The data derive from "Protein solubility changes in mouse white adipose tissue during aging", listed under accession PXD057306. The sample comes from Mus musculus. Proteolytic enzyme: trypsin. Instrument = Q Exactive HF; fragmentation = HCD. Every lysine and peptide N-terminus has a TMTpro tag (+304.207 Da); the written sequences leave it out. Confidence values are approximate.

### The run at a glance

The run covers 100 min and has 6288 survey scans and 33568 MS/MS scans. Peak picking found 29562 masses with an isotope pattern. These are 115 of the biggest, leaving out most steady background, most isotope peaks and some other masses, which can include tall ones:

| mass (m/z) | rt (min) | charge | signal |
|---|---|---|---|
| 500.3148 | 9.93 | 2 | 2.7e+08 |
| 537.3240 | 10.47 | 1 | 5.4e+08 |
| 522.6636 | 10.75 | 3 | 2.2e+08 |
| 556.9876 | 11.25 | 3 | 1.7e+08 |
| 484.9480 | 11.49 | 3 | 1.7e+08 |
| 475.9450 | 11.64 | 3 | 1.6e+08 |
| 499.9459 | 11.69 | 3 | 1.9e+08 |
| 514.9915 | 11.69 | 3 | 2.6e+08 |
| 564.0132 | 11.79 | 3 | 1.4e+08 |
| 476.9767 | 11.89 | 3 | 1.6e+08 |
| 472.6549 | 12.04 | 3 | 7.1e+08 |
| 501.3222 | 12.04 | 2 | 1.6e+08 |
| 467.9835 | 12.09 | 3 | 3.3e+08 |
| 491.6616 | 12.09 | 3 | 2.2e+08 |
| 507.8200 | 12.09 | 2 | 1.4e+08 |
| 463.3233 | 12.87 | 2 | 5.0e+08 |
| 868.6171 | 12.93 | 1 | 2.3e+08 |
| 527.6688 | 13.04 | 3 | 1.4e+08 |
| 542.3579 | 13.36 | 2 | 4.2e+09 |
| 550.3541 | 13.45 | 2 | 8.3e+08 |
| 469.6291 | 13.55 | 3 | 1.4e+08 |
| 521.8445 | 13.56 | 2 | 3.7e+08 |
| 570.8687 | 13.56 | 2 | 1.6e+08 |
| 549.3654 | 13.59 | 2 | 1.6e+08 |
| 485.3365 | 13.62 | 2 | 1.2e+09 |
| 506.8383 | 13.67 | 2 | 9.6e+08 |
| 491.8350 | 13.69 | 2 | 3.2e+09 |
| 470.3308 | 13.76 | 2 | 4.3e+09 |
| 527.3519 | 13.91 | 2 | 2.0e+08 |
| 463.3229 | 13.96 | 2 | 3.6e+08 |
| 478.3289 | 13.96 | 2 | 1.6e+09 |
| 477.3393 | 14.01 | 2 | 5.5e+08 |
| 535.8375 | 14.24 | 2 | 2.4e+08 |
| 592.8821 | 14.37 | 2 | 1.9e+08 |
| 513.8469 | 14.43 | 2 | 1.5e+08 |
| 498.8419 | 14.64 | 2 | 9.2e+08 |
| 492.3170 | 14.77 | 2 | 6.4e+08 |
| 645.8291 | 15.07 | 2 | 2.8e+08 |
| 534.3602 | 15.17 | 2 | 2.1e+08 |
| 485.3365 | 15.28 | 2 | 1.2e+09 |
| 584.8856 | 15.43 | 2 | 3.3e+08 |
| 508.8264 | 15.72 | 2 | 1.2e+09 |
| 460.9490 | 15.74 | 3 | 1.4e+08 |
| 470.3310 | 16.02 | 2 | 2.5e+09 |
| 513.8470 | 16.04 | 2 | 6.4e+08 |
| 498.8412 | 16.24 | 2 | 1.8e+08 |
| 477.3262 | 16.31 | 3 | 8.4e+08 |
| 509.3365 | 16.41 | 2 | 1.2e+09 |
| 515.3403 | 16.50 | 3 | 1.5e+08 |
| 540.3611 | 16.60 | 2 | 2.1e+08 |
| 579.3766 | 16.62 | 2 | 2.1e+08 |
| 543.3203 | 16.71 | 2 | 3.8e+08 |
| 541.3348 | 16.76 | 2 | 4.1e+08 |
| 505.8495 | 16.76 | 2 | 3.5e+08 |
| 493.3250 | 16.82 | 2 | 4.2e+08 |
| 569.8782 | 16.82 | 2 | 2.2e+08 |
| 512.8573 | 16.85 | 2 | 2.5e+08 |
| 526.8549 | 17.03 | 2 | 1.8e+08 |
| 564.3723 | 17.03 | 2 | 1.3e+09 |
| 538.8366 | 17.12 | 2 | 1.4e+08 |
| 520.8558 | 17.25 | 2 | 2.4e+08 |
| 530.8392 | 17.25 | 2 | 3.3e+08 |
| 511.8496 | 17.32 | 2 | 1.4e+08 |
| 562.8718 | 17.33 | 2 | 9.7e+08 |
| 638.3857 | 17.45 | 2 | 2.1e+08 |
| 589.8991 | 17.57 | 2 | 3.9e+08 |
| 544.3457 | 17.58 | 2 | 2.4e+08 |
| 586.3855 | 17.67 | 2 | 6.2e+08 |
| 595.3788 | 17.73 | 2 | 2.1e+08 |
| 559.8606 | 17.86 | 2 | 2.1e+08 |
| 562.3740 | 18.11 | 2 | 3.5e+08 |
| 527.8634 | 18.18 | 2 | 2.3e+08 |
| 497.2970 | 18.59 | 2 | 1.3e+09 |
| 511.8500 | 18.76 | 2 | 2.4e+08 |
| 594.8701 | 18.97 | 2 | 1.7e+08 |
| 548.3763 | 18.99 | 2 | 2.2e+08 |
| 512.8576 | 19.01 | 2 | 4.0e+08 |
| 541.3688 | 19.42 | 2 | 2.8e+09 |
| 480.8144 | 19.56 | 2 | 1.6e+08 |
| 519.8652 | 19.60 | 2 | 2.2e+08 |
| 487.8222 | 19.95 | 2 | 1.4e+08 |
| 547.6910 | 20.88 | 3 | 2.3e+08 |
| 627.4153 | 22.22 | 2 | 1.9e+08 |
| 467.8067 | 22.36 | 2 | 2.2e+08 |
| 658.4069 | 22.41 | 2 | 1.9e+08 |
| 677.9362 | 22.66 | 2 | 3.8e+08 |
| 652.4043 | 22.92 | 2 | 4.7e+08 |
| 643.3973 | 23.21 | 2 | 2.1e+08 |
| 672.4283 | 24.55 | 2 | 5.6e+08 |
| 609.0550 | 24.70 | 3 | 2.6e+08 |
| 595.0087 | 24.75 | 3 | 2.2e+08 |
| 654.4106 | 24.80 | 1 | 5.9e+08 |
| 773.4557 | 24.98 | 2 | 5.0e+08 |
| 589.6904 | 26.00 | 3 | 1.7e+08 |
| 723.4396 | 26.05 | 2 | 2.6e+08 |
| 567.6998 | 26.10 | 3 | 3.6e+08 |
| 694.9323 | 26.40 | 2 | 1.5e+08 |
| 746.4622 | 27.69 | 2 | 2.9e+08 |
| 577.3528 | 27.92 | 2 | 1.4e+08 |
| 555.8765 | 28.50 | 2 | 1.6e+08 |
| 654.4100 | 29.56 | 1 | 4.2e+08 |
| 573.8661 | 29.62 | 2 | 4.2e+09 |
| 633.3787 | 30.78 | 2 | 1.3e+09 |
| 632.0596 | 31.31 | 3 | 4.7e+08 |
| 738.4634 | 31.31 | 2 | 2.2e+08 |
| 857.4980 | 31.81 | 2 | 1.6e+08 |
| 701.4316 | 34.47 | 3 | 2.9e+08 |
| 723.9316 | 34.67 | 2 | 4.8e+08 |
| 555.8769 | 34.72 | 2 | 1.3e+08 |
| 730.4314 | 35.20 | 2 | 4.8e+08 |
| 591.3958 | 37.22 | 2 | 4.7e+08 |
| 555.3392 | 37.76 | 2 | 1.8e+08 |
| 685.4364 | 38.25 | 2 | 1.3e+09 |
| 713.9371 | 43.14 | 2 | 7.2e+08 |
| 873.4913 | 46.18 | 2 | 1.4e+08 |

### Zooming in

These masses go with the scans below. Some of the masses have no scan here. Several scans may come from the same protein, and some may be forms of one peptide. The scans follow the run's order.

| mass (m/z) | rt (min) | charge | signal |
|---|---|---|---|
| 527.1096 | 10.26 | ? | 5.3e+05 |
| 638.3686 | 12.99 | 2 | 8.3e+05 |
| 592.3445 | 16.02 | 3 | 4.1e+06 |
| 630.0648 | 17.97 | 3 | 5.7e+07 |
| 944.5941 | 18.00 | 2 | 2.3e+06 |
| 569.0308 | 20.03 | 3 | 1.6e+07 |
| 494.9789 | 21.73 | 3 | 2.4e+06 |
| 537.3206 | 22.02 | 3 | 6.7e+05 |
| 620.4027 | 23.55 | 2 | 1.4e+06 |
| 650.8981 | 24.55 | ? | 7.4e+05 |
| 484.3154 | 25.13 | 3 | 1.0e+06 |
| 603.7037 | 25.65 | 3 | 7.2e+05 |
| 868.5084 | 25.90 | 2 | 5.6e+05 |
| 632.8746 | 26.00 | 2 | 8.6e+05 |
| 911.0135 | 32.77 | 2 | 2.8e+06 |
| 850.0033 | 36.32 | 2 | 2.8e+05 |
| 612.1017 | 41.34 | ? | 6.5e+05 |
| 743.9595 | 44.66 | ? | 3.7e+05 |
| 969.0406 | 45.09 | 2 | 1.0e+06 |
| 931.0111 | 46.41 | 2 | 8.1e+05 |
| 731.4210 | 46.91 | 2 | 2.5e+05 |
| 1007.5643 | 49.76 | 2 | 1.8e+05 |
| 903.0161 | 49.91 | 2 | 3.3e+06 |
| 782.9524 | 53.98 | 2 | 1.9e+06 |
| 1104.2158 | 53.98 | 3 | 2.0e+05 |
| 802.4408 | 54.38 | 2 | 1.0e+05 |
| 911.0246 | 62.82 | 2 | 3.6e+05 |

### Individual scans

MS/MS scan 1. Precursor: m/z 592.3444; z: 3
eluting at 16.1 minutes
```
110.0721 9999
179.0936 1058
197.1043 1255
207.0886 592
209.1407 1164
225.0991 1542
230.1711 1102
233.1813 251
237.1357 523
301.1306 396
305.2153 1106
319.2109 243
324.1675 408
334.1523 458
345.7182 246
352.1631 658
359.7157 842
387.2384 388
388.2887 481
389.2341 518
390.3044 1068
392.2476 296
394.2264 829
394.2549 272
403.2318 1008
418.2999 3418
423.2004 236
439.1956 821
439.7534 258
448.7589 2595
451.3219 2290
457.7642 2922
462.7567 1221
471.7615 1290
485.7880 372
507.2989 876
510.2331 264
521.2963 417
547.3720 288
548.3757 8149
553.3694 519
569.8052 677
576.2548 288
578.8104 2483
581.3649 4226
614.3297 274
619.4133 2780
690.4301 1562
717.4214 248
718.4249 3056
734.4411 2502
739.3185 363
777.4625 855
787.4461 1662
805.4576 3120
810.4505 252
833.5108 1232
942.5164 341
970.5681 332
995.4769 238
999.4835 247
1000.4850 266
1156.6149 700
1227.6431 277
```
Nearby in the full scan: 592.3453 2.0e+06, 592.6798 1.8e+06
Fragment ions:
| m/z | ion |
|---|---|
| 110.0721 | imm H |
| 548.3757 | y2 |
| 581.3649 | b2 |
| 418.2999 | b1 |
| 805.4576 | b4 |
| 718.4249 | b3 |
| 619.4133 | y3 |
| 734.4411 | y4 |
| 578.8104 | b7²⁺ |
| 451.3219 | y1 |
| 787.4461 | b4-H2O |
| 690.4301 | a3 |
| 225.0991 | internal HS |
| 471.7615 | b5²⁺ |
| 197.1043 | internal HS-CO |
| 833.5108 | y5 |
| 462.7567 | b5-H2O²⁺ |
| 209.1407 | internal HV-CO |
| 305.2153 | whole tag |
| 390.3044 | a1 |
| 403.2318 | b4²⁺ |
| 777.4625 | a4 |
| 359.7157 | b3²⁺ |
| 394.2264 | b4-H2O²⁺ |
| 439.1956 | internal SHVD |
| 1156.6149 | b7 |
| 569.8052 | b7-H2O²⁺ |
| 352.1631 | internal HVD |
| 207.0886 | internal HS-H2O |
| 237.1357 | internal HV |
| 553.3694 | a2 |
| 521.2963 | b6²⁺ |
| 324.1675 | internal SHV |
| 301.1306 | internal YH |
| 485.7880 | y6²⁺ |
| 942.5164 | b5 |
| 970.5681 | y6 |
| 1227.6431 | b8 |
| 614.3297 | b8²⁺ |
| 423.2004 | internal HVDA |
Match: IYHSHVDAPK
Chance of being right: 99%
Next best: -

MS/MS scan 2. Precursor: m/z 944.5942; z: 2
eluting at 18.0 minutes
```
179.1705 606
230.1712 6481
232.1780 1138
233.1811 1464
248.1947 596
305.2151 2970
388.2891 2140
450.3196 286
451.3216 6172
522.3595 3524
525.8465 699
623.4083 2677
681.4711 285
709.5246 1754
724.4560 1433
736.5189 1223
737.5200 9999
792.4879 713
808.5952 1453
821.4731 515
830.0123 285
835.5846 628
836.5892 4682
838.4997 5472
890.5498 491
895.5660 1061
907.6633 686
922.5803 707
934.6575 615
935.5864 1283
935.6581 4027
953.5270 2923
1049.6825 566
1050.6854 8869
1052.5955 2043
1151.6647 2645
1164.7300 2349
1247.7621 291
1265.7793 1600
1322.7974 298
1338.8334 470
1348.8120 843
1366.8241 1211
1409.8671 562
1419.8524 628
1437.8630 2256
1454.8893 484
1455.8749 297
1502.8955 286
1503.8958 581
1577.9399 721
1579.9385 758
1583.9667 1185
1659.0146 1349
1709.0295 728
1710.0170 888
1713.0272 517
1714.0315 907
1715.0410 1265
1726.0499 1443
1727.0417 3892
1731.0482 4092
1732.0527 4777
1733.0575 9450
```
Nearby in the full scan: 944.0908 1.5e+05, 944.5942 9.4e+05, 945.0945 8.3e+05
Fragment ions:
| m/z | ion |
|---|---|
| 737.5200 | b1 |
| 1050.6854 | b4 |
| 451.3216 | y1 |
| 838.4997 | y5 |
| 836.5892 | b2 |
| 935.6581 | b3 |
| 522.3595 | y2 |
| 305.2151 | whole tag |
| 953.5270 | y6 |
| 623.4083 | y3 |
| 1151.6647 | y8 |
| 1164.7300 | b5 |
| 1437.8630 | b8 |
| 1052.5955 | y7 |
| 709.5246 | a1 |
| 1265.7793 | b6 |
| 808.5952 | a2 |
| 724.4560 | y4 |
| 935.5864 | precursor-H2O²⁺ |
| 1366.8241 | b7 |
| 1348.8120 | b7-H2O |
| 525.8465 | b4²⁺ |
| 907.6633 | a3 |
| 1419.8524 | b8-H2O |
| 1409.8671 | a8 |
| 821.4731 | y5-NH3 |
| 1338.8334 | a7 |
| 1247.7621 | b6-H2O |
Match: KVVDNTTAK
Chance of being right: 99%
Next best: -

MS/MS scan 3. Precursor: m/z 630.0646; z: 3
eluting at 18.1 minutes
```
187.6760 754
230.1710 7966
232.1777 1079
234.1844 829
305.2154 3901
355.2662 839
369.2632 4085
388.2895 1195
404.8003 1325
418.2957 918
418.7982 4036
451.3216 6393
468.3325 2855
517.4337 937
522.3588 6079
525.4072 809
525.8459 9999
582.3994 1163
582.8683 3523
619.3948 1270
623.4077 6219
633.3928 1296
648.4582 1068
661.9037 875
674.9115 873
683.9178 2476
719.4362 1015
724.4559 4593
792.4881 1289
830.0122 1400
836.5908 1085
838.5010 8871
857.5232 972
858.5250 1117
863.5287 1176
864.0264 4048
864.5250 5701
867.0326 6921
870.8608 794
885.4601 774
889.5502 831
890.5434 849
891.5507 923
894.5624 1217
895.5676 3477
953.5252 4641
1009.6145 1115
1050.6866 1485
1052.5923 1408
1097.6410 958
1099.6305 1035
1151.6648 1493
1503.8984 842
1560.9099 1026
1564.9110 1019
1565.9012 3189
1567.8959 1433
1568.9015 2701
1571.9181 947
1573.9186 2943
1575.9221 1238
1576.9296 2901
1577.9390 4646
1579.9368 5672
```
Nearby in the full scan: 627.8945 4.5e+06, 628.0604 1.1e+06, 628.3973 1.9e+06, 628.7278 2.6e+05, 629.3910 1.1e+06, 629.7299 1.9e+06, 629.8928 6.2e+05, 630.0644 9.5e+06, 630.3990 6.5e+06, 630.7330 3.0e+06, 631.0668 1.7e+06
The same neutral mass as scan 2, at another charge and at about the same time. Recurring here: scan 2's y1, y2, y3, y4, y5, y6, y7 and y8.
Fragment ions:
| m/z | ion |
|---|---|
| 525.8459 | b4²⁺ |
| 838.5010 | y5 |
| 451.3216 | y1 |
| 623.4077 | y3 |
| 522.3588 | y2 |
| 953.5252 | y6 |
| 724.4559 | y4 |
| 369.2632 | b1²⁺ |
| 418.7982 | b2²⁺ |
| 305.2154 | whole tag |
| 582.8683 | b5²⁺ |
| 468.3325 | b3²⁺ |
| 683.9178 | b7²⁺ |
| 1151.6648 | y8 |
| 1050.6866 | b4 |
| 1052.5923 | y7 |
| 633.3928 | b6²⁺ |
| 836.5908 | b2 |
| 719.4362 | b8²⁺ |
| 674.9115 | b7-H2O²⁺ |
Match: KVVDNTTAK
Chance of being right: 99%
Next best: -

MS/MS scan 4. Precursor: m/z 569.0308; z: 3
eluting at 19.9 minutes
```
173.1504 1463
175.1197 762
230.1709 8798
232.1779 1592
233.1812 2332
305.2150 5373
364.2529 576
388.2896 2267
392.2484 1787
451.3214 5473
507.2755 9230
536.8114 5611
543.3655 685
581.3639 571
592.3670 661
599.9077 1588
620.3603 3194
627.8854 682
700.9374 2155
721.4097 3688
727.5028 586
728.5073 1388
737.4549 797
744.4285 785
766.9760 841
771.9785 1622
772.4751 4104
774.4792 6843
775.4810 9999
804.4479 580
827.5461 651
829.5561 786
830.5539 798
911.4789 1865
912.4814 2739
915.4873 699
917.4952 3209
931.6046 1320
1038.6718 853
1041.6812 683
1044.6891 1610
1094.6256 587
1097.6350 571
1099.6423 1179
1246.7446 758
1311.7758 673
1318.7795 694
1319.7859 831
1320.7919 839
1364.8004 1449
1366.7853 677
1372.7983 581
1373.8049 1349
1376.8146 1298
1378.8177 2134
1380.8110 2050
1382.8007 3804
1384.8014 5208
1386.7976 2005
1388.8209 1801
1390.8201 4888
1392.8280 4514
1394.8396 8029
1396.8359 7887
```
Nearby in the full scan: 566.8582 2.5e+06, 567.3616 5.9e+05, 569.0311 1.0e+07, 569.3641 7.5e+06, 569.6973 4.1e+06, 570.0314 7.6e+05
Fragment ions:
| m/z | ion |
|---|---|
| 507.2755 | b2 |
| 451.3214 | y1 |
| 305.2150 | whole tag |
| 721.4097 | b4 |
| 620.3603 | b3 |
| 392.2484 | b1 |
| 599.9077 | y5²⁺ |
| 543.3655 | y4²⁺ |
| 627.8854 | b6²⁺ |
| 592.3670 | a3 |
| 804.4479 | b5-H2O |
| 364.2529 | a1 |
Match: SDLTTKK
Chance of being right: 95%
Next best: -

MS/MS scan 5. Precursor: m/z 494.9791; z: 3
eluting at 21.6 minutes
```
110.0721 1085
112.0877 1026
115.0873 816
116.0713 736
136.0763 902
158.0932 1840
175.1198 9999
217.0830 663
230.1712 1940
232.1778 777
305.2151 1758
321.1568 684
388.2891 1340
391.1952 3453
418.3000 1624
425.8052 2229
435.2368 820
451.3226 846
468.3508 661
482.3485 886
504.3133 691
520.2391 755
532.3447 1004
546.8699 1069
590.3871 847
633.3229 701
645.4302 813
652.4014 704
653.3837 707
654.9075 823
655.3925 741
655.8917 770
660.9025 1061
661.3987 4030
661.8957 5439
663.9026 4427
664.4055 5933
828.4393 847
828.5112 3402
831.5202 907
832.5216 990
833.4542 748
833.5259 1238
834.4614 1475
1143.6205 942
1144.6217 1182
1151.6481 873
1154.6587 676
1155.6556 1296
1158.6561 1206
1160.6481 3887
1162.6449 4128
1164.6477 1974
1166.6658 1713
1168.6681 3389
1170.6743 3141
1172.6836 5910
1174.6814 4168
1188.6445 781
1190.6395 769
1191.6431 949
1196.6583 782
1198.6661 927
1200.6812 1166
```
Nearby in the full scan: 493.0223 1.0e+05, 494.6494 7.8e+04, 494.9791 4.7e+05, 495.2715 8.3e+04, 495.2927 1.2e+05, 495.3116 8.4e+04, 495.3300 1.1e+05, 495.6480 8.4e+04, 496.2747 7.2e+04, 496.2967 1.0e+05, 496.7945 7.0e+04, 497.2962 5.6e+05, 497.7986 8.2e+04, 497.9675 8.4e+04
Fragment ions:
| m/z | ion |
|---|---|
| 175.1198 | y1 |
| 391.1952 | y3 |
| 425.8052 | b2²⁺ |
| 158.0932 | y1-NH3 |
| 305.2151 | whole tag |
| 418.3000 | b1 |
| 546.8699 | b4²⁺ |
| 112.0877 | imm R-NH3 |
| 482.3485 | b3²⁺ |
| 590.3871 | b5²⁺ |
| 654.9075 | b6²⁺ |
| 520.2391 | y4 |
| 633.3229 | y5 |
Match: IKLESER
Chance of being right: 65%
Next best: LKLESER (prob. 30%)
Leucine and isoleucine cannot be told apart here.

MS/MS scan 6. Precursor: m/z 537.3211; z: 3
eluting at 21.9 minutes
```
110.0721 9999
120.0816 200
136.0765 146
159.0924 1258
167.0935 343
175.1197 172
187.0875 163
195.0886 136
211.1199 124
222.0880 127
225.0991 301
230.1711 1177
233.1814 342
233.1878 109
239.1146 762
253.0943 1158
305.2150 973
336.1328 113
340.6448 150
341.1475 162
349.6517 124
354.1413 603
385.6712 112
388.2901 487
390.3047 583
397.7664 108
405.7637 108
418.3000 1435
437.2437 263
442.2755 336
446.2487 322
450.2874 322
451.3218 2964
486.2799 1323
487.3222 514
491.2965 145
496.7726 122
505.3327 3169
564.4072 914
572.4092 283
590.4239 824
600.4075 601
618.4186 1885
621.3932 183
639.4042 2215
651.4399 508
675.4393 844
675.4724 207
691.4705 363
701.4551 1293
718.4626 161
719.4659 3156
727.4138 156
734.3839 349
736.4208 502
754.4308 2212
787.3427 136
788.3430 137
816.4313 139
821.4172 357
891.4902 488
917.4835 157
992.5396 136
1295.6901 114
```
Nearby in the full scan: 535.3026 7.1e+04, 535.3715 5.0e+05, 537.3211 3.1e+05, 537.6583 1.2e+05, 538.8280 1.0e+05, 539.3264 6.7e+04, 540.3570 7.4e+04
Fragment ions:
| m/z | ion |
|---|---|
| 110.0721 | imm H |
| 505.3327 | b2 |
| 719.4659 | b4 |
| 451.3218 | y1 |
| 639.4042 | y3 |
| 754.4308 | y4 |
| 618.4186 | b3 |
| 418.3000 | b1 |
| 486.2799 | b6²⁺ |
| 701.4551 | b4-H2O |
| 253.0943 | internal HD |
| 305.2150 | whole tag |
| 590.4239 | a3 |
| 239.1146 | internal TH |
| 354.1413 | internal THD |
| 600.4075 | b3-H2O |
| 390.3047 | a1 |
| 487.3222 | b2-H2O |
| 736.4208 | y4-H2O |
| 891.4902 | y5 |
| 691.4705 | a4 |
| 446.2487 | y5²⁺ |
| 225.0991 | internal HD-CO |
| 437.2437 | y5-H2O²⁺ |
| 621.3932 | y3-H2O |
| 992.5396 | y6 |
| 211.1199 | internal TH-CO |
| 496.7726 | y6²⁺ |
| 336.1328 | internal THD-H2O |
Match: ISITHDTSK
Chance of being right: 99%
Next best: -

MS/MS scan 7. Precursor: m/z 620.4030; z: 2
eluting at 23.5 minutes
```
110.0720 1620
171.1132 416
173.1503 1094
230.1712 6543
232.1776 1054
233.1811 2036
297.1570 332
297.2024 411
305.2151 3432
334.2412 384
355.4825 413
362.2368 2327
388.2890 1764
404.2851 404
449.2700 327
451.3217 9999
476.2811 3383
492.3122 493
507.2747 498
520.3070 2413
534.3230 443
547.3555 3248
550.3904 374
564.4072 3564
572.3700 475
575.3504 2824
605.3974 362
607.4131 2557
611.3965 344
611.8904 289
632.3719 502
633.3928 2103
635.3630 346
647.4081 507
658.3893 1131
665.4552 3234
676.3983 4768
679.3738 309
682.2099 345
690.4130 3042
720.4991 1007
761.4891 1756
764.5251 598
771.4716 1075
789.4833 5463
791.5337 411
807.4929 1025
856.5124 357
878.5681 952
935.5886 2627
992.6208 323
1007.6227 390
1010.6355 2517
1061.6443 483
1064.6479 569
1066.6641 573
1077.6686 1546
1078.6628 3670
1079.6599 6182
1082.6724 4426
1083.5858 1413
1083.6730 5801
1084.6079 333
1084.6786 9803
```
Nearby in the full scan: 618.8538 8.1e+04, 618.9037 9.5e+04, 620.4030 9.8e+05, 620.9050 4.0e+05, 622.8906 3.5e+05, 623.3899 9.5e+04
Fragment ions:
| m/z | ion |
|---|---|
| 451.3217 | y1 |
| 789.4833 | b6 |
| 305.2151 | whole tag |
| 690.4130 | b5 |
| 607.4131 | y3 |
| 520.3070 | b3 |
| 362.2368 | b1 |
| 633.3928 | b4 |
| 761.4891 | a6 |
| 771.4716 | b6-H2O |
| 720.4991 | y4 |
| 878.5681 | y6 |
| 492.3122 | a3 |
| 791.5337 | y5 |
| 334.2412 | a1 |
| 550.3904 | y2 |
| 605.3974 | a4 |
| 611.3965 | precursor-H2O²⁺ |
| 449.2700 | b2 |
| 611.8904 | precursor-NH3²⁺ |
Match: GSALGVK
Chance of being right: 99%
Next best: -

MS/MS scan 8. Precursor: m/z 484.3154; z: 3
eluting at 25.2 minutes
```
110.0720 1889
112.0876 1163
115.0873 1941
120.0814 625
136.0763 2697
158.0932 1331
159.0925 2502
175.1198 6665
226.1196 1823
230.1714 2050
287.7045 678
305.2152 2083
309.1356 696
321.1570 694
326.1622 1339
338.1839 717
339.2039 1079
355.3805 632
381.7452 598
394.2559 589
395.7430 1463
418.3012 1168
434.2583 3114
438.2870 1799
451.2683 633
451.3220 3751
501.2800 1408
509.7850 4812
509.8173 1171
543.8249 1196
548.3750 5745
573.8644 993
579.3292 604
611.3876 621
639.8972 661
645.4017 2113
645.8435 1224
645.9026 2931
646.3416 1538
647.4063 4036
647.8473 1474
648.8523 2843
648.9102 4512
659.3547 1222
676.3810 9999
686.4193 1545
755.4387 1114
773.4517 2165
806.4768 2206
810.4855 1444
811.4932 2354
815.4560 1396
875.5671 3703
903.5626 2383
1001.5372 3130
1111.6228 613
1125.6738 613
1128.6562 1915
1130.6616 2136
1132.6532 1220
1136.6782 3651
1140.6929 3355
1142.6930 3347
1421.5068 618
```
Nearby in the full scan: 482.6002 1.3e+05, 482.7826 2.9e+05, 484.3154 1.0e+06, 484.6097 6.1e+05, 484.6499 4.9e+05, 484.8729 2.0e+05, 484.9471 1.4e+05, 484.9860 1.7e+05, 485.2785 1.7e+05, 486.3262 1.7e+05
Fragment ions:
| m/z | ion |
|---|---|
| 548.3750 | y2 |
| 451.3220 | y1 |
| 875.5671 | a5 |
| 903.5626 | b5 |
| 773.4517 | b4-NH3 |
| 305.2152 | whole tag |
| 686.4193 | b3-NH3 |
| 395.7430 | b4²⁺ |
| 418.3012 | b1 |
| 112.0876 | imm R-NH3 |
| 287.7045 | b2²⁺ |
Match: LRESIPK
Chance of being right: 80%
Next best: -

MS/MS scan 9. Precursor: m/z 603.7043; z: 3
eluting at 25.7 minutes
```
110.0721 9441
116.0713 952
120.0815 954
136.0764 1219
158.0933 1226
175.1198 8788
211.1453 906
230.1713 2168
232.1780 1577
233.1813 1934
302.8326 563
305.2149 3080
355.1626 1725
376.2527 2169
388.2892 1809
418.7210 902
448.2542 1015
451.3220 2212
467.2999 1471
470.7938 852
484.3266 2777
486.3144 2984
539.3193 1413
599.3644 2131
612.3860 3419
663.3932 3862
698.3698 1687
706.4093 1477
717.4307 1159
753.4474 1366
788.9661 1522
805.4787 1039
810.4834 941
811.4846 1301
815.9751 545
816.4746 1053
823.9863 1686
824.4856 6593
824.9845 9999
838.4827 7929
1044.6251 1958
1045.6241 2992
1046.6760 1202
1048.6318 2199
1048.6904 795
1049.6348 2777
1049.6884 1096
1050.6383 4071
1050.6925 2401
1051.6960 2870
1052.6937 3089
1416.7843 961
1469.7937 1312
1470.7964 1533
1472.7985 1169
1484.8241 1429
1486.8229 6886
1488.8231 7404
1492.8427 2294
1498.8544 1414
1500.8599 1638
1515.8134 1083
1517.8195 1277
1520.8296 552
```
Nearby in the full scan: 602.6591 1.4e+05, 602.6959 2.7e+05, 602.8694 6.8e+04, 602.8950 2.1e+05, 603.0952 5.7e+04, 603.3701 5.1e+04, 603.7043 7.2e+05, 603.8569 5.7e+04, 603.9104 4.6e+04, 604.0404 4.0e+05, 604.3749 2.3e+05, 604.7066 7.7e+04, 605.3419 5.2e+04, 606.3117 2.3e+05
Fragment ions:
| m/z | ion |
|---|---|
| 175.1198 | y1 |
| 838.4827 | y7 |
| 663.3932 | b6²⁺ |
| 612.3860 | y5 |
| 305.2149 | whole tag |
| 486.3144 | b3²⁺ |
| 484.3266 | y4 |
| 376.2527 | b1 |
| 599.3644 | b5²⁺ |
| 355.1626 | internal PEQ |
| 467.2999 | y4-NH3 |
| 539.3193 | b2 |
| 158.0933 | y1-NH3 |
| 136.0764 | imm Y |
| 717.4307 | y9²⁺ |
Match: AYKPEQPLVR
Chance of being right: 99%
Next best: -

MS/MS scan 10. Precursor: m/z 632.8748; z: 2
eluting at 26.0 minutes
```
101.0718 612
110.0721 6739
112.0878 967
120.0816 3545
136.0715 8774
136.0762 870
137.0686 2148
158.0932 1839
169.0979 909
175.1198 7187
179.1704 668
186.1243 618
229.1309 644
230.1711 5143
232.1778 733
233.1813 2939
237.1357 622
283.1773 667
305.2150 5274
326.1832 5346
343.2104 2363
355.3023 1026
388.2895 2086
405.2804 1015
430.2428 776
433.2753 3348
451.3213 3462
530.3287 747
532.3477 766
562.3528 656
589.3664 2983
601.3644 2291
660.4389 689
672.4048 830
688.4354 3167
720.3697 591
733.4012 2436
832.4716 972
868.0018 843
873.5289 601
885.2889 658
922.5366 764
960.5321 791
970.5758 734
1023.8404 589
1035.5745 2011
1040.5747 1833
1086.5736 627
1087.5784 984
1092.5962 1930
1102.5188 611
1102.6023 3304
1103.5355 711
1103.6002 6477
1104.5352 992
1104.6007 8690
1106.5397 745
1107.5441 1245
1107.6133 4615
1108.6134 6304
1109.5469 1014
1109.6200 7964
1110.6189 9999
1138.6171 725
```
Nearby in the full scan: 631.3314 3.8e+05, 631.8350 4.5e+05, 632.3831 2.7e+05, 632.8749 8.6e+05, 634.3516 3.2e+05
Fragment ions:
| m/z | ion |
|---|---|
| 175.1198 | y1 |
| 326.1832 | y3-NH3 |
| 305.2150 | whole tag |
| 120.0816 | imm F |
| 433.2753 | b1 |
| 688.4354 | b4 |
| 589.3664 | b3 |
| 733.4012 | y7 |
| 343.2104 | y3 |
| 158.0932 | y1-NH3 |
| 405.2804 | a1 |
| 832.4716 | y8 |
| 112.0878 | imm R-NH3 |
| 430.2428 | y4 |
| 532.3477 | b2 |
| 922.5366 | b6 |
| 660.4389 | a4 |
| 229.1309 | y2-NH3 |
| 101.0718 | imm Q |
Match: QVGVFSPAR
Chance of being right: 99%
Next best: -

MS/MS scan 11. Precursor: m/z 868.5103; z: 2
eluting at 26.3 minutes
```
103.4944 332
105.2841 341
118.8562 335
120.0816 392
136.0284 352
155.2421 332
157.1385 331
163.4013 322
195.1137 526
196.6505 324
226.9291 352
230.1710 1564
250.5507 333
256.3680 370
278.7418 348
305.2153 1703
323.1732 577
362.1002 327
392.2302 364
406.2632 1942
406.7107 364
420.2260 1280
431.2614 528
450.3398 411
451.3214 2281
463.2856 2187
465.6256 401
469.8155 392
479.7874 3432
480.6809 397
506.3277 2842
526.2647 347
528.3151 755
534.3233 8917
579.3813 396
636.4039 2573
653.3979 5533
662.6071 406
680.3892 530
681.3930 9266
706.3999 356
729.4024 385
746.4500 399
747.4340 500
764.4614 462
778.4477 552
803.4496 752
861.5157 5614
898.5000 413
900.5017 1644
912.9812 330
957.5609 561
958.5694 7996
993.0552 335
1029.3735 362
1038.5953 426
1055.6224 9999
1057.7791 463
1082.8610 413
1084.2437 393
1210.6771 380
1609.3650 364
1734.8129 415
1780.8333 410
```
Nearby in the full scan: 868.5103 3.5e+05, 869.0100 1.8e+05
Fragment ions:
| m/z | ion |
|---|---|
| 1055.6224 | y7 |
| 681.3930 | b4 |
| 534.3233 | b3 |
| 958.5694 | y6 |
| 861.5157 | y5 |
| 653.3979 | a4 |
| 479.7874 | y6²⁺ |
| 506.3277 | a3 |
| 636.4039 | y3 |
| 451.3214 | y1 |
| 463.2856 | b2 |
| 406.2632 | b1 |
| 305.2153 | whole tag |
| 420.2260 | internal PPPQ |
| 528.3151 | y7²⁺ |
| 323.1732 | internal PPQ |
| 778.4477 | b5 |
| 431.2614 | y5²⁺ |
| 195.1137 | internal PP |
| 747.4340 | y4-NH3 |
| 764.4614 | y4 |
| 1038.5953 | y7-NH3 |
| 746.4500 | y4-H2O |
| 579.3813 | y2 |
| 120.0816 | imm F |
Match: TGAFPPPQGQK
Chance of being right: 99%
Next best: -

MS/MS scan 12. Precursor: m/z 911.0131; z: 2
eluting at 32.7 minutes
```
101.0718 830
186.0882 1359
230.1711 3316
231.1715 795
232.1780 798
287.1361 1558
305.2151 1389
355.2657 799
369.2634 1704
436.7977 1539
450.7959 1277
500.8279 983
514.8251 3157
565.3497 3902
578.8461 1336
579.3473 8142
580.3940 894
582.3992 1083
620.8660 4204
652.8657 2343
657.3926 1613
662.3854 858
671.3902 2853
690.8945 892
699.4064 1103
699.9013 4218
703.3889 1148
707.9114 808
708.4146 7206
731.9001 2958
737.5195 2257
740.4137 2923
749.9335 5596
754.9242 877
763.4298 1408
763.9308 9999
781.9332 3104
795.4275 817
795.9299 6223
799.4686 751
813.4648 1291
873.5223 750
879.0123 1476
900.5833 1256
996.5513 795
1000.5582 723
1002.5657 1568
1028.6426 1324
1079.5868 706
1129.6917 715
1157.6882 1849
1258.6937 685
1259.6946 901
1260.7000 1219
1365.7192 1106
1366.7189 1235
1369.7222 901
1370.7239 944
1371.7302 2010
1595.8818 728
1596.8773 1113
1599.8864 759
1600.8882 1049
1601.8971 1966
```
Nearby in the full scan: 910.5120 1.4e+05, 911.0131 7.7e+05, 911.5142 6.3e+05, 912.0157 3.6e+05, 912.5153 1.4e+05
Fragment ions:
| m/z | ion |
|---|---|
| 795.9299 | b8²⁺ |
| 731.9001 | b7²⁺ |
| 652.8657 | b5²⁺ |
| 737.5195 | b1 |
| 1157.6882 | b4 |
| 879.0123 | precursor-CH4SO²⁺ |
| 305.2151 | whole tag |
| 1028.6426 | b3 |
| 900.5833 | b2 |
| 703.3889 | b6²⁺ |
| 101.0718 | imm Q |
| 231.1715 | y2 |
| 1129.6917 | a4 |
Match: KYQEM[Oxidation]TGQVL
Chance of being right: 99%
Next best: -

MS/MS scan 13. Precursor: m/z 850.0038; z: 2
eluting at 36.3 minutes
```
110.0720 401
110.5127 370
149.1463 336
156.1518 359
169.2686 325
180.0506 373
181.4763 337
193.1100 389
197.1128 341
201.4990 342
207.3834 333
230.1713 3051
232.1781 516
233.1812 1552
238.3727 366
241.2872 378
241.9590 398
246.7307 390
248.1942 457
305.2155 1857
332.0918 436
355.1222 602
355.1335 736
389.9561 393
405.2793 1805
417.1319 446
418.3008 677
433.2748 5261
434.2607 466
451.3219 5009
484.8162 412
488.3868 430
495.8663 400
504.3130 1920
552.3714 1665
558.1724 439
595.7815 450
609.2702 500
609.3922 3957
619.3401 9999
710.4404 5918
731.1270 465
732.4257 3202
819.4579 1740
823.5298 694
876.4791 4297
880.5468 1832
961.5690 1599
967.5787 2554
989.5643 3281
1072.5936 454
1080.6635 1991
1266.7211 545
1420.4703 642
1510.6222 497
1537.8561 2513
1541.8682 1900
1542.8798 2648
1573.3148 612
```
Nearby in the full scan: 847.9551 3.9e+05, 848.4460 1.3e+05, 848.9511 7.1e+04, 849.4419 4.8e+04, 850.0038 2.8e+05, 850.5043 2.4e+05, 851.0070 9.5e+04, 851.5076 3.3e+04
Fragment ions:
| m/z | ion |
|---|---|
| 619.3401 | b3 |
| 710.4404 | y4 |
| 433.2748 | b1 |
| 451.3219 | y1 |
| 876.4791 | b6 |
| 609.3922 | y3 |
| 989.5643 | b7 |
| 732.4257 | b4 |
| 967.5787 | y7 |
| 1080.6635 | y8 |
| 504.3130 | b2 |
| 305.2155 | whole tag |
| 880.5468 | y6 |
| 405.2793 | a1 |
| 819.4579 | b5 |
| 552.3714 | y2 |
| 961.5690 | a7 |
| 823.5298 | y5 |
| 1266.7211 | y10 |
| 1072.5936 | b8-H2O |
Match: QADLSGITGTK
Chance of being right: 99%
Next best: -

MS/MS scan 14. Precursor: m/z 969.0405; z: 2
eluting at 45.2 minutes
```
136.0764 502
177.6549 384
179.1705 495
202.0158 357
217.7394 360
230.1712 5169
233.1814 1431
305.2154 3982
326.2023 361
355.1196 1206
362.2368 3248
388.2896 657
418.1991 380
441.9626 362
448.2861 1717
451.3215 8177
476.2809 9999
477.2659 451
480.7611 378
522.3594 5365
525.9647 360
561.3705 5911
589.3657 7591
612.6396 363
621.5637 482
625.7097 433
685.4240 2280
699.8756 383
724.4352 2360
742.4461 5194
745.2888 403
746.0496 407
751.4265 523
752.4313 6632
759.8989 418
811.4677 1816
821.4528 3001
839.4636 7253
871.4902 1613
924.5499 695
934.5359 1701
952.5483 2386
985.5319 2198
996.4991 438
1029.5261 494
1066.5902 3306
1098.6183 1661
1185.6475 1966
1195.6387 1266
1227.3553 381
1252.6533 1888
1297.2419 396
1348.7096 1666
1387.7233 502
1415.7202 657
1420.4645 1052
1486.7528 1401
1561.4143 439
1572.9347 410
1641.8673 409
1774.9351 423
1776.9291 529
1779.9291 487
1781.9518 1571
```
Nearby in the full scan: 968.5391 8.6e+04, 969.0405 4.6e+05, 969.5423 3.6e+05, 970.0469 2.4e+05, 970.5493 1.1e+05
Fragment ions:
| m/z | ion |
|---|---|
| 476.2809 | b2 |
| 451.3215 | y1 |
| 589.3657 | b3 |
| 839.4636 | b5 |
| 752.4313 | b4 |
| 561.3705 | a3 |
| 522.3594 | y2 |
| 742.4461 | y4 |
| 305.2154 | whole tag |
| 1066.5902 | b7 |
| 362.2368 | b1 |
| 821.4528 | b5-H2O |
| 952.5483 | b6 |
| 724.4352 | y4-H2O |
| 685.4240 | y3 |
| 985.5319 | y6 |
| 1185.6475 | y8 |
| 1252.6533 | b9 |
| 811.4677 | a5 |
| 448.2861 | a2 |
| 934.5359 | b6-H2O |
| 1348.7096 | y9 |
| 1098.6183 | y7 |
| 871.4902 | y5 |
| 1486.7528 | b11 |
| 1195.6387 | b8 |
| 924.5499 | a6 |
| 1415.7202 | b10 |
| 1387.7233 | a10 |
| 136.0764 | imm Y |
Match: GNIYSLNEGYAK
Chance of being right: 99%
Next best: -

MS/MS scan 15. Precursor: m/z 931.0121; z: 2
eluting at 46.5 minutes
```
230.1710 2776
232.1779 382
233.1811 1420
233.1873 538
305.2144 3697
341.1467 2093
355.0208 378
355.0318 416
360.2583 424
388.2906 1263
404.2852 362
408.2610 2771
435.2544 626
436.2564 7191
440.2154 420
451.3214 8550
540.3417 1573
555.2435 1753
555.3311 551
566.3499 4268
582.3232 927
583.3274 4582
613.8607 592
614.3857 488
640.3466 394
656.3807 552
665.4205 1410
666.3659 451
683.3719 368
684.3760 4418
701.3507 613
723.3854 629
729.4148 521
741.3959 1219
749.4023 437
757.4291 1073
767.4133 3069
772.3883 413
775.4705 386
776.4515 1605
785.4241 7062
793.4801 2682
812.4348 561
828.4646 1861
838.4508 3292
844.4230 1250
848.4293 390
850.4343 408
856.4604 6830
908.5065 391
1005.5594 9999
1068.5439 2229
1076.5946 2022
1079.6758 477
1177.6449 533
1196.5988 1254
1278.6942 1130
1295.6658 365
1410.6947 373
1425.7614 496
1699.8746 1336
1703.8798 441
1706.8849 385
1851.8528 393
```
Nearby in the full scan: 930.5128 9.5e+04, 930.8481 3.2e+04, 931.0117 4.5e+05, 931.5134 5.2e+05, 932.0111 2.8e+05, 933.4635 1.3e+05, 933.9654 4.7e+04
Fragment ions:
| m/z | ion |
|---|---|
| 1005.5594 | y6 |
| 451.3214 | y1 |
| 436.2564 | b1 |
| 785.4241 | b4 |
| 856.4604 | b5 |
| 583.3274 | b2 |
| 684.3760 | b3 |
| 566.3499 | y2 |
| 305.2144 | whole tag |
| 838.4508 | b5-H2O |
| 767.4133 | b4-H2O |
| 408.2610 | a1 |
| 793.4801 | y4 |
| 1068.5439 | b7 |
| 341.1467 | internal PDQ |
| 1076.5946 | y7 |
| 828.4646 | a5 |
| 555.2435 | internal PDQVD |
| 776.4515 | y4-NH3 |
| 665.4205 | y3 |
| 1196.5988 | b8 |
| 1278.6942 | y9 |
| 757.4291 | a4 |
| 656.3807 | a3 |
| 555.3311 | a2 |
| 1177.6449 | y8 |
| 1425.7614 | y10 |
| 666.3659 | b3-H2O |
| 440.2154 | internal PDQV |
| 908.5065 | y5 |
| 775.4705 | y4-H2O |
| 1410.6947 | b10 |
| 1295.6658 | b9 |
Match: MFTTAPDQVDK
Chance of being right: 99%
Next best: -

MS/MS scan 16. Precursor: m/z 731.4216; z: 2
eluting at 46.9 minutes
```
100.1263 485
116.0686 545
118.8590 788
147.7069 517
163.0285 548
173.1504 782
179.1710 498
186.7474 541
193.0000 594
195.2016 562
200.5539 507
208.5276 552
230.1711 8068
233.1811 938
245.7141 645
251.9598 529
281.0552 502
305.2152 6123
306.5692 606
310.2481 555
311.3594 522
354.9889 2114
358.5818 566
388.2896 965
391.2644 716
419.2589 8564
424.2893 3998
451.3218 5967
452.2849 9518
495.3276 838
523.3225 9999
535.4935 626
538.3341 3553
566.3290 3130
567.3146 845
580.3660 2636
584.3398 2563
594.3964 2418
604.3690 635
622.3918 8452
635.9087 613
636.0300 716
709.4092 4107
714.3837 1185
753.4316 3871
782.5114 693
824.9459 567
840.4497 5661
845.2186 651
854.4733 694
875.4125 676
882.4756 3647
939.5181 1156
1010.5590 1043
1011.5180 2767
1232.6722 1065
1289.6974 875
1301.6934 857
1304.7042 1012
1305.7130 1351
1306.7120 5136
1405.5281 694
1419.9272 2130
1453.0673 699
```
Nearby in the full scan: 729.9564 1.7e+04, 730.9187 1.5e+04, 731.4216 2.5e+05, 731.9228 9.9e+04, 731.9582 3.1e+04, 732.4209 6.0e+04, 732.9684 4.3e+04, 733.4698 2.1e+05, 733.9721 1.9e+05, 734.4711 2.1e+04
Fragment ions:
| m/z | ion |
|---|---|
| 523.3225 | b2 |
| 452.2849 | b1 |
| 622.3918 | b3 |
| 305.2152 | whole tag |
| 451.3218 | y1 |
| 840.4497 | y4 |
| 709.4092 | y3 |
| 424.2893 | a1 |
| 753.4316 | b4 |
| 882.4756 | b5 |
| 1011.5180 | b6 |
| 580.3660 | y2 |
| 594.3964 | a3 |
| 939.5181 | y5 |
| 1010.5590 | y6 |
| 495.3276 | a2 |
Match: FAVMEEK
Chance of being right: 99%
Next best: -

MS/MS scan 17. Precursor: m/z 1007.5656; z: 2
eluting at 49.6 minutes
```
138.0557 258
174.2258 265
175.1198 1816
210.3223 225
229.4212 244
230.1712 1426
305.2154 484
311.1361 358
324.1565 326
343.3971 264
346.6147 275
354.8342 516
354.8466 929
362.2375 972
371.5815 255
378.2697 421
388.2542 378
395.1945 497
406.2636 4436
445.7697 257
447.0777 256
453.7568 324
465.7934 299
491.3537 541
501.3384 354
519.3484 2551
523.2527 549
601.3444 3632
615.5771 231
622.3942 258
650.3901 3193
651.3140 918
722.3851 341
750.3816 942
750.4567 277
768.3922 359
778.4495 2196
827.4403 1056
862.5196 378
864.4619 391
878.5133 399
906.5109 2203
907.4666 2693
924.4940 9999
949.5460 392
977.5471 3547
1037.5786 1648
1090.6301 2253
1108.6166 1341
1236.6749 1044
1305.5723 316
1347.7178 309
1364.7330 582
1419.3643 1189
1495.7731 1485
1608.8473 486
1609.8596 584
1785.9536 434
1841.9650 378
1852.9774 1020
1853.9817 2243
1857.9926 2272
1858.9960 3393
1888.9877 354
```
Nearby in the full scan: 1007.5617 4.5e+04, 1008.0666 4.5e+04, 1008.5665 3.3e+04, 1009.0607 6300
Fragment ions:
| m/z | ion |
|---|---|
| 924.4940 | y8 |
| 406.2636 | b1 |
| 601.3444 | y5 |
| 977.5471 | b6 |
| 650.3901 | b3 |
| 907.4666 | y8-NH3 |
| 519.3484 | b2 |
| 1090.6301 | b7 |
| 906.5109 | b5 |
| 778.4495 | b4 |
| 175.1198 | y1 |
| 1037.5786 | y9 |
| 1495.7731 | y13 |
| 1108.6166 | y10 |
| 827.4403 | y7 |
| 1236.6749 | y11 |
| 651.3140 | internal PPEAQQ |
| 1609.8596 | y14 M+1 |
| 1364.7330 | y12 |
| 523.2527 | internal PPEAQ |
| 491.3537 | a2 |
| 395.1945 | internal PPEA |
| 1608.8473 | y14 |
| 305.2154 | whole tag |
| 378.2697 | a1 |
| 878.5133 | a5 |
| 949.5460 | a6 |
| 501.3384 | b2-H2O |
| 324.1565 | internal PPE |
| 1347.7178 | y12-NH3 |
| 750.4567 | a4 |
| 622.3942 | a3 |
Match: TLMQQALPPEAQQVR
Chance of being right: 99%
Next best: -

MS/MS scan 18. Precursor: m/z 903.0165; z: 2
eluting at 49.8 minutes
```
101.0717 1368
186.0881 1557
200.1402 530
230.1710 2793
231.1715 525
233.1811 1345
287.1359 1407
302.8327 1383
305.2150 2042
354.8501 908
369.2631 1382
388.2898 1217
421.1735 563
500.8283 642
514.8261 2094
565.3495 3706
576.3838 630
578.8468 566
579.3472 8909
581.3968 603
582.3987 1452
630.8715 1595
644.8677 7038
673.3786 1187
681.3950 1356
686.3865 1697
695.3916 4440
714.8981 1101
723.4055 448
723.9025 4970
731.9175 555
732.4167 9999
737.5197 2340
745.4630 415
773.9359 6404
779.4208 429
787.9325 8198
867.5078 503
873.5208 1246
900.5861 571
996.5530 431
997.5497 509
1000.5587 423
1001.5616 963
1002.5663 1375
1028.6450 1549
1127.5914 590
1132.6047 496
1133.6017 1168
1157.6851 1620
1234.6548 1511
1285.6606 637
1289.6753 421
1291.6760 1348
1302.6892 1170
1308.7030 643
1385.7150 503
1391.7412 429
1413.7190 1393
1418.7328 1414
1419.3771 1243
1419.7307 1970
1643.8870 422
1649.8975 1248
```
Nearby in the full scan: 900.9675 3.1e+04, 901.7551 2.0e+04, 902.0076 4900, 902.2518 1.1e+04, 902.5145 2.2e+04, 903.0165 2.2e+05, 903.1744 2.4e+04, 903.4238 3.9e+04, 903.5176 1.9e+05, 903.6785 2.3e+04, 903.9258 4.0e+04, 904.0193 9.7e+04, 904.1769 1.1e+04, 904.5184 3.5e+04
Against scan 12, this peptide measures about 15.99 Da lighter. The peaks in common include that scan's b1, b2, b3, b4 and y2. Moved by the same mass, divided by the ion's charge: scan 12's b5²⁺ to 644.8677, b6²⁺ to 695.3916, b7²⁺ to 723.9025, b8²⁺ to 787.9325.
Fragment ions:
| m/z | ion |
|---|---|
| 787.9325 | b8²⁺ |
| 644.8677 | b5²⁺ |
| 723.9025 | b7²⁺ |
| 695.3916 | b6²⁺ |
| 737.5197 | b1 |
| 305.2150 | whole tag |
| 686.3865 | b6-H2O²⁺ |
| 1157.6851 | b4 |
| 1028.6450 | b3 |
| 287.1359 | internal TGQ |
| 101.0717 | imm Q |
| 714.8981 | b7-H2O²⁺ |
| 900.5861 | b2 |
| 421.1735 | internal YQE |
| 231.1715 | y2 |
| 779.4208 | b8-NH3²⁺ |
Match: KYQEMTGQVL
Chance of being right: 99%
Next best: -

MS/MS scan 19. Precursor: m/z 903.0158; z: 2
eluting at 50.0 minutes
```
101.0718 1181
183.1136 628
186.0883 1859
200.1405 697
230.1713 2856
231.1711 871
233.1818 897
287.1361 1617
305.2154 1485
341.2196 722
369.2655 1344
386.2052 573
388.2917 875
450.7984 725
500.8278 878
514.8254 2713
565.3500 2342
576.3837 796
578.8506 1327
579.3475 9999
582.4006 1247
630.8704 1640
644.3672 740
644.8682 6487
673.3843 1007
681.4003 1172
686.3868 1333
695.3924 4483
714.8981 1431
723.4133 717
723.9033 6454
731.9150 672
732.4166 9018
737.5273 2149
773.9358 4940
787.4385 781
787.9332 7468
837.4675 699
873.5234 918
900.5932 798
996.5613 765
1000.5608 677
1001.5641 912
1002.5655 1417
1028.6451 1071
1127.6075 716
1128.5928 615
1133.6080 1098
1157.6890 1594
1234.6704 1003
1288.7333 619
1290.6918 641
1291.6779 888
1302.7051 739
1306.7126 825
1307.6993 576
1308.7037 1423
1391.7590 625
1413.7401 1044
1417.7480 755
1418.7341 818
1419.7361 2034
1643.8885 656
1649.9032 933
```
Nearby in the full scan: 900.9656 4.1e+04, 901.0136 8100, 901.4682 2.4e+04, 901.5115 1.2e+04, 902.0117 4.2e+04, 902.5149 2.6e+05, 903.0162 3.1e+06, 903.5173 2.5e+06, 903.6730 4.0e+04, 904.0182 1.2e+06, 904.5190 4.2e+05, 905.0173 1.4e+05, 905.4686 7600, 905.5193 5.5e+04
The same precursor as scan 18 and at about the same time. Recurring here: that scan's b2, b3, b4, b5²⁺, b6²⁺, b7²⁺, b8²⁺ and y2.
Fragment ions:
| m/z | ion |
|---|---|
| 787.9332 | b8²⁺ |
| 644.8682 | b5²⁺ |
| 723.9033 | b7²⁺ |
| 695.3924 | b6²⁺ |
| 737.5273 | b1 |
| 287.1361 | internal TGQ |
| 1157.6890 | b4 |
| 305.2154 | whole tag |
| 714.8981 | b7-H2O²⁺ |
| 686.3868 | b6-H2O²⁺ |
| 101.0718 | imm Q |
| 1028.6451 | b3 |
| 231.1711 | y2 |
| 900.5932 | b2 |
| 341.2196 | y3-H2O |
| 837.4675 | b9²⁺ |
| 1288.7333 | b5 |
| 386.2052 | internal TGQV |
Match: KYQEMTGQVL
Chance of being right: 99%
Next best: -

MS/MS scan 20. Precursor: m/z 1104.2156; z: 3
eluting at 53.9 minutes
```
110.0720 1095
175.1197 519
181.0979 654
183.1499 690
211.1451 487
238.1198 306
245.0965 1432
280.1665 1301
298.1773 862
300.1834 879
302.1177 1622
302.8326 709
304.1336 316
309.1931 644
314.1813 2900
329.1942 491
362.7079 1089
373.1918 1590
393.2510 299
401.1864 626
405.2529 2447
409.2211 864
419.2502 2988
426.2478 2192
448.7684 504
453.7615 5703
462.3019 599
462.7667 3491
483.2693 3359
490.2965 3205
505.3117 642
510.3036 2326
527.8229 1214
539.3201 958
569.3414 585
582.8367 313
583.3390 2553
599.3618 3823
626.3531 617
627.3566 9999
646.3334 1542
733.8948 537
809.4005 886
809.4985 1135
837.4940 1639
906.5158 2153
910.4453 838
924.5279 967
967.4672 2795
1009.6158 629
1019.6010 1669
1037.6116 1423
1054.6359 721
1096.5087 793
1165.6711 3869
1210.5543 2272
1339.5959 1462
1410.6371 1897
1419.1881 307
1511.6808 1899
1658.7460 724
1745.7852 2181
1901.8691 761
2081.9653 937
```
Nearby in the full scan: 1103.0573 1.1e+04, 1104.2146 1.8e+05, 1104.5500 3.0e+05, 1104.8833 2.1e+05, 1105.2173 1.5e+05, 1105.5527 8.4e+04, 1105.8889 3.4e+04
Fragment ions:
| m/z | ion |
|---|---|
| 627.3566 | b3 |
| 453.7615 | b6-H2O²⁺ |
| 1165.6711 | b8 |
| 599.3618 | a3 |
| 462.7667 | b6²⁺ |
| 483.2693 | y5 |
| 490.2965 | b2 |
| 419.2502 | b5²⁺ |
| 314.1813 | b3²⁺ |
| 967.4672 | y9 |
| 583.3390 | b8²⁺ |
| 510.3036 | b7-H2O²⁺ |
| 1210.5543 | y11 |
| 426.2478 | y4 |
| 1745.7852 | y16 |
| 906.5158 | b6-H2O |
| 1511.6808 | y14 |
| 1410.6371 | y13 |
| 1019.6010 | b7-H2O |
| 837.4940 | b5 |
| 302.1177 | internal PM[Oxidation]G |
| 646.3334 | y6 |
| 1339.5959 | y12 |
| 245.0965 | internal PM[Oxidation] |
| 1037.6116 | b7 |
| 280.1665 | internal PLS-H2O |
| 809.4985 | a5 |
| 110.0720 | imm H |
| 362.7079 | b4²⁺ |
| 924.5279 | b6 |
| 539.3201 | internal PLSIQ |
| 2081.9653 | y20-CH4SO |
| 809.4005 | y7 |
| 409.2211 | y4-NH3 |
| 298.1773 | internal PLS |
| 910.4453 | y8 |
| 1096.5087 | y10 |
| 1901.8691 | y18 |
| 1658.7460 | y15 |
| 183.1499 | internal PL-CO |
| 1009.6158 | a7 |
| 401.1864 | internal PM[Oxidation]GV |
| 462.3019 | a2 |
| 733.8948 | b11²⁺ |
| 175.1197 | y1 |
| 329.1942 | y3 |
| 211.1451 | internal PL |
| 304.1336 | internal M[Oxidation]GV |
Match: GQHPLSIQPM[Oxidation]GVSFTAENEGTYYGPPGR
Chance of being right: 99%
Next best: -

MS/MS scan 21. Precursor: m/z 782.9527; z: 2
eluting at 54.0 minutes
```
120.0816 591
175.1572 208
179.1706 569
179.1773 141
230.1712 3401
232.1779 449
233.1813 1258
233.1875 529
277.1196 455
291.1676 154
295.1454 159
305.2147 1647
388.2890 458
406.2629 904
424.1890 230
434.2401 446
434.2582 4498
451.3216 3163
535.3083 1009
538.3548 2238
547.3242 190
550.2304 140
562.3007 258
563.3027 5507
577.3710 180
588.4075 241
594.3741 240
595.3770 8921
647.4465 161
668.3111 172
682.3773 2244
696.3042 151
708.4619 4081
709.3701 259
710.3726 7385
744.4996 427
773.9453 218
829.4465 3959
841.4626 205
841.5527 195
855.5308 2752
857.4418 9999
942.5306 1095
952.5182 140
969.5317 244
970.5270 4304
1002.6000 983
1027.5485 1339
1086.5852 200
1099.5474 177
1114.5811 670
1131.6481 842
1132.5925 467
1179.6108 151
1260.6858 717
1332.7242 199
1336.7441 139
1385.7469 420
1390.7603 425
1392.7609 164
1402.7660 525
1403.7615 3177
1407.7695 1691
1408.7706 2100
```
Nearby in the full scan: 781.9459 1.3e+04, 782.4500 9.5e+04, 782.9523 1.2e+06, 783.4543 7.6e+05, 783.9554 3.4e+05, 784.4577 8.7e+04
Fragment ions:
| m/z | ion |
|---|---|
| 857.4418 | b4 |
| 595.3770 | y3 |
| 710.3726 | b3 |
| 563.3027 | b2 |
| 434.2582 | b1 |
| 970.5270 | b5 |
| 708.4619 | y4 |
| 829.4465 | a4 |
| 451.3216 | y1 |
| 855.5308 | y5 |
| 682.3773 | a3 |
| 538.3548 | y2 |
| 305.2147 | whole tag |
| 1027.5485 | b6 |
| 942.5306 | a5 |
| 535.3083 | a2 |
| 1002.6000 | y6 |
| 406.2629 | a1 |
| 1131.6481 | y7 |
| 1114.5811 | b7 |
| 120.0816 | imm F |
| 277.1196 | internal EF |
| 424.1890 | internal EFF |
| 773.9453 | precursor-H2O²⁺ |
| 1086.5852 | a7 |
| 577.3710 | y3-H2O |
| 295.1454 | internal FF |
| 952.5182 | b5-H2O |
Match: EEFFIGSK
Chance of being right: 99%
Next best: -

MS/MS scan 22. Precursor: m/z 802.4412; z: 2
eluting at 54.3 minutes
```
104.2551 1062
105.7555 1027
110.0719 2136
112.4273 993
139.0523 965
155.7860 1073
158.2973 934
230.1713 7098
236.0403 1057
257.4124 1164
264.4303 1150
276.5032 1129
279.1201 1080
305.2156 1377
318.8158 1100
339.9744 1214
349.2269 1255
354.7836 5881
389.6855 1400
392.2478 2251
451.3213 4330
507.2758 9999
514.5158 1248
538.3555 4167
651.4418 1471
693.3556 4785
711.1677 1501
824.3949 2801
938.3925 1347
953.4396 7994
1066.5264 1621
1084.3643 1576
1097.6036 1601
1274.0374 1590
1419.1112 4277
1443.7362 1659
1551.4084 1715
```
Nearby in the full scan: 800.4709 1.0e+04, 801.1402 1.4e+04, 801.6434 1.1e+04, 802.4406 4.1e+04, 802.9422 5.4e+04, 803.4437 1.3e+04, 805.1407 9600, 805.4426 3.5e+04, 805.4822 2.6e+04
Fragment ions:
| m/z | ion |
|---|---|
| 507.2758 | b2 |
| 953.4396 | b5 |
| 693.3556 | b3 |
| 451.3213 | y1 |
| 538.3555 | y2 |
| 824.3949 | b4 |
| 392.2478 | b1 |
| 1066.5264 | b6 |
| 1097.6036 | y6 |
| 651.4418 | y3 |
| 305.2156 | whole tag |
Match: SDWMELSK
Chance of being right: 99%
Next best: -

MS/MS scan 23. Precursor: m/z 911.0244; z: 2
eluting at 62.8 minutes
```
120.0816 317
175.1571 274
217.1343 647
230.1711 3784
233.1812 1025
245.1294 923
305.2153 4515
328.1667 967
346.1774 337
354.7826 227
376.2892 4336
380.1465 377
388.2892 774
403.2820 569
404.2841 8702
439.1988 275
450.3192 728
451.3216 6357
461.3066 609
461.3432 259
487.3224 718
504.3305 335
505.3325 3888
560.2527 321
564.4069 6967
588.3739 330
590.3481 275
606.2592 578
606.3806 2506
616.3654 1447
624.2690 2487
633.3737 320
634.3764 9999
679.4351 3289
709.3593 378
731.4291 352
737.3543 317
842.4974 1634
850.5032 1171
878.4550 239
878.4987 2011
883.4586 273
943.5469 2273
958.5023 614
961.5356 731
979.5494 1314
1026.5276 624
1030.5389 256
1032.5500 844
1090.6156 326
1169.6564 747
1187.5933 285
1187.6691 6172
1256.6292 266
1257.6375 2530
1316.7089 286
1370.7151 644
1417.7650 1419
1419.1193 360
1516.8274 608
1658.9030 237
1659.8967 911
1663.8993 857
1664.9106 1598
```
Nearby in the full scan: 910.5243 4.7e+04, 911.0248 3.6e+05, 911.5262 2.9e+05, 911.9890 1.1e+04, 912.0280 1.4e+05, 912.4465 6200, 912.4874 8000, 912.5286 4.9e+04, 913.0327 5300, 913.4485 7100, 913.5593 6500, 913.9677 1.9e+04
Fragment ions:
| m/z | ion |
|---|---|
| 634.3764 | b3 |
| 404.2841 | b1 |
| 564.4069 | y2 |
| 451.3216 | y1 |
| 1187.6691 | y7 |
| 305.2153 | whole tag |
| 376.2892 | a1 |
| 505.3325 | b2 |
| 679.4351 | y3 |
| 1257.6375 | b8 |
| 606.3806 | a3 |
| 624.2690 | internal PFTYD |
| 943.5469 | y5 |
| 878.4987 | b5 |
| 842.4974 | y4 |
| 616.3654 | b3-H2O |
| 1417.7650 | y9 |
| 979.5494 | b6 |
| 850.5032 | a5 |
| 328.1667 | internal PFT-H2O |
| 245.1294 | internal PF |
| 1169.6564 | y7-H2O |
| 961.5356 | b6-H2O |
| 487.3224 | b2-H2O |
| 217.1343 | internal PF-CO |
| 1370.7151 | b9 |
| 380.1465 | internal TYD |
| 731.4291 | b4 |
| 346.1774 | internal PFT |
| 1090.6156 | y6 |
| 120.0816 | imm F |
| 737.3543 | internal PFTYDL |
| 1316.7089 | y8 |
Match: VTEPFTYDLK
Chance of being right: 99%
Next best: -

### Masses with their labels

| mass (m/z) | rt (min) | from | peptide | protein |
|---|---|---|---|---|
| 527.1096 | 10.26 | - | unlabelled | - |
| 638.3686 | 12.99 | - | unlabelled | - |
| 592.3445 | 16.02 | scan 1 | IYHSHVDAPK | Cp |
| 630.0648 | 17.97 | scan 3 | KVVDNTTAK | Rab1b |
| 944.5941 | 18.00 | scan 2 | KVVDNTTAK | Rab1b |
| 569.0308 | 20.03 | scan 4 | SDLTTKK | Rab1b |
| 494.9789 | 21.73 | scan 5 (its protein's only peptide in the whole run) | IKLESER (I or L uncertain) | Use1 (rests on one peptide) |
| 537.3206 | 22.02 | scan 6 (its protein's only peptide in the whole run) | ISITHDTSK | Ighv3-1 (rests on one peptide) |
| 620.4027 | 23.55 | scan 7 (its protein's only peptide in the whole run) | GSALGVK | Tdrd7 (rests on one peptide) |
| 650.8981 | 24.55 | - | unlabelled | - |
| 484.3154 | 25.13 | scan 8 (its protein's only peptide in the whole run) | LRESIPK (uncertain) | Dtx3l, if the peptide is right (rests on one peptide) |
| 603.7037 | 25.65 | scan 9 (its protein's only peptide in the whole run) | AYKPEQPLVR | Loxl2 (rests on one peptide) |
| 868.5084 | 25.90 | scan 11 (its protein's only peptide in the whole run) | TGAFPPPQGQK | Lpgat1 (rests on one peptide) |
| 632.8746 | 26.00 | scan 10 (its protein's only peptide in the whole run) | QVGVFSPAR | Mical3 (rests on one peptide) |
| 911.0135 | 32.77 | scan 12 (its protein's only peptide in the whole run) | KYQEM[Oxidation]TGQVL | Thrsp (rests on one peptide) |
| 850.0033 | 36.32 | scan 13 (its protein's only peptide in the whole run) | QADLSGITGTK | Serpina3m (or a close relative) (rests on one peptide) |
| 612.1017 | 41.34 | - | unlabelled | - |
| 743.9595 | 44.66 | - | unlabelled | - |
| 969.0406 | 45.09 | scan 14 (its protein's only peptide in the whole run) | GNIYSLNEGYAK | Fbp1 (rests on one peptide) |
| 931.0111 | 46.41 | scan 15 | MFTTAPDQVDK | Cp |
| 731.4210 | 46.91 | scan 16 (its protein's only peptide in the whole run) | FAVMEEK | Cyp4v2 (rests on one peptide) |
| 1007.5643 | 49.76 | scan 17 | TLMQQALPPEAQQVR | Gga1 |
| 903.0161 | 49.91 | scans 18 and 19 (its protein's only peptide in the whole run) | KYQEMTGQVL | Thrsp (rests on one peptide) |
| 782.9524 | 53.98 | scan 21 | EEFFIGSK | Cp |
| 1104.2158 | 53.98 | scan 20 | GQHPLSIQPM[Oxidation]GVSFTAENEGTYYGPPGR | Cp |
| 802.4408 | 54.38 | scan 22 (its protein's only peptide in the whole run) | SDWMELSK | Dpyd (rests on one peptide) |
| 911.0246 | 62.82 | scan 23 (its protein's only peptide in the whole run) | VTEPFTYDLK | Ifi204 (rests on one peptide) |

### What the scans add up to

- Scans 1, 15, 20 and 21: 4 peptides of Ceruloplasmin (Cp, Q61147). These scans cover residues 177-186, 468-495, 594-604 and 766-773 of its 1061 residues.
- Scans 2, 3 and 4: 2 peptides of Ras-related protein Rab-1B (Rab1b, Q9D1G1). These scans cover residues 123-137 of its 201 residues.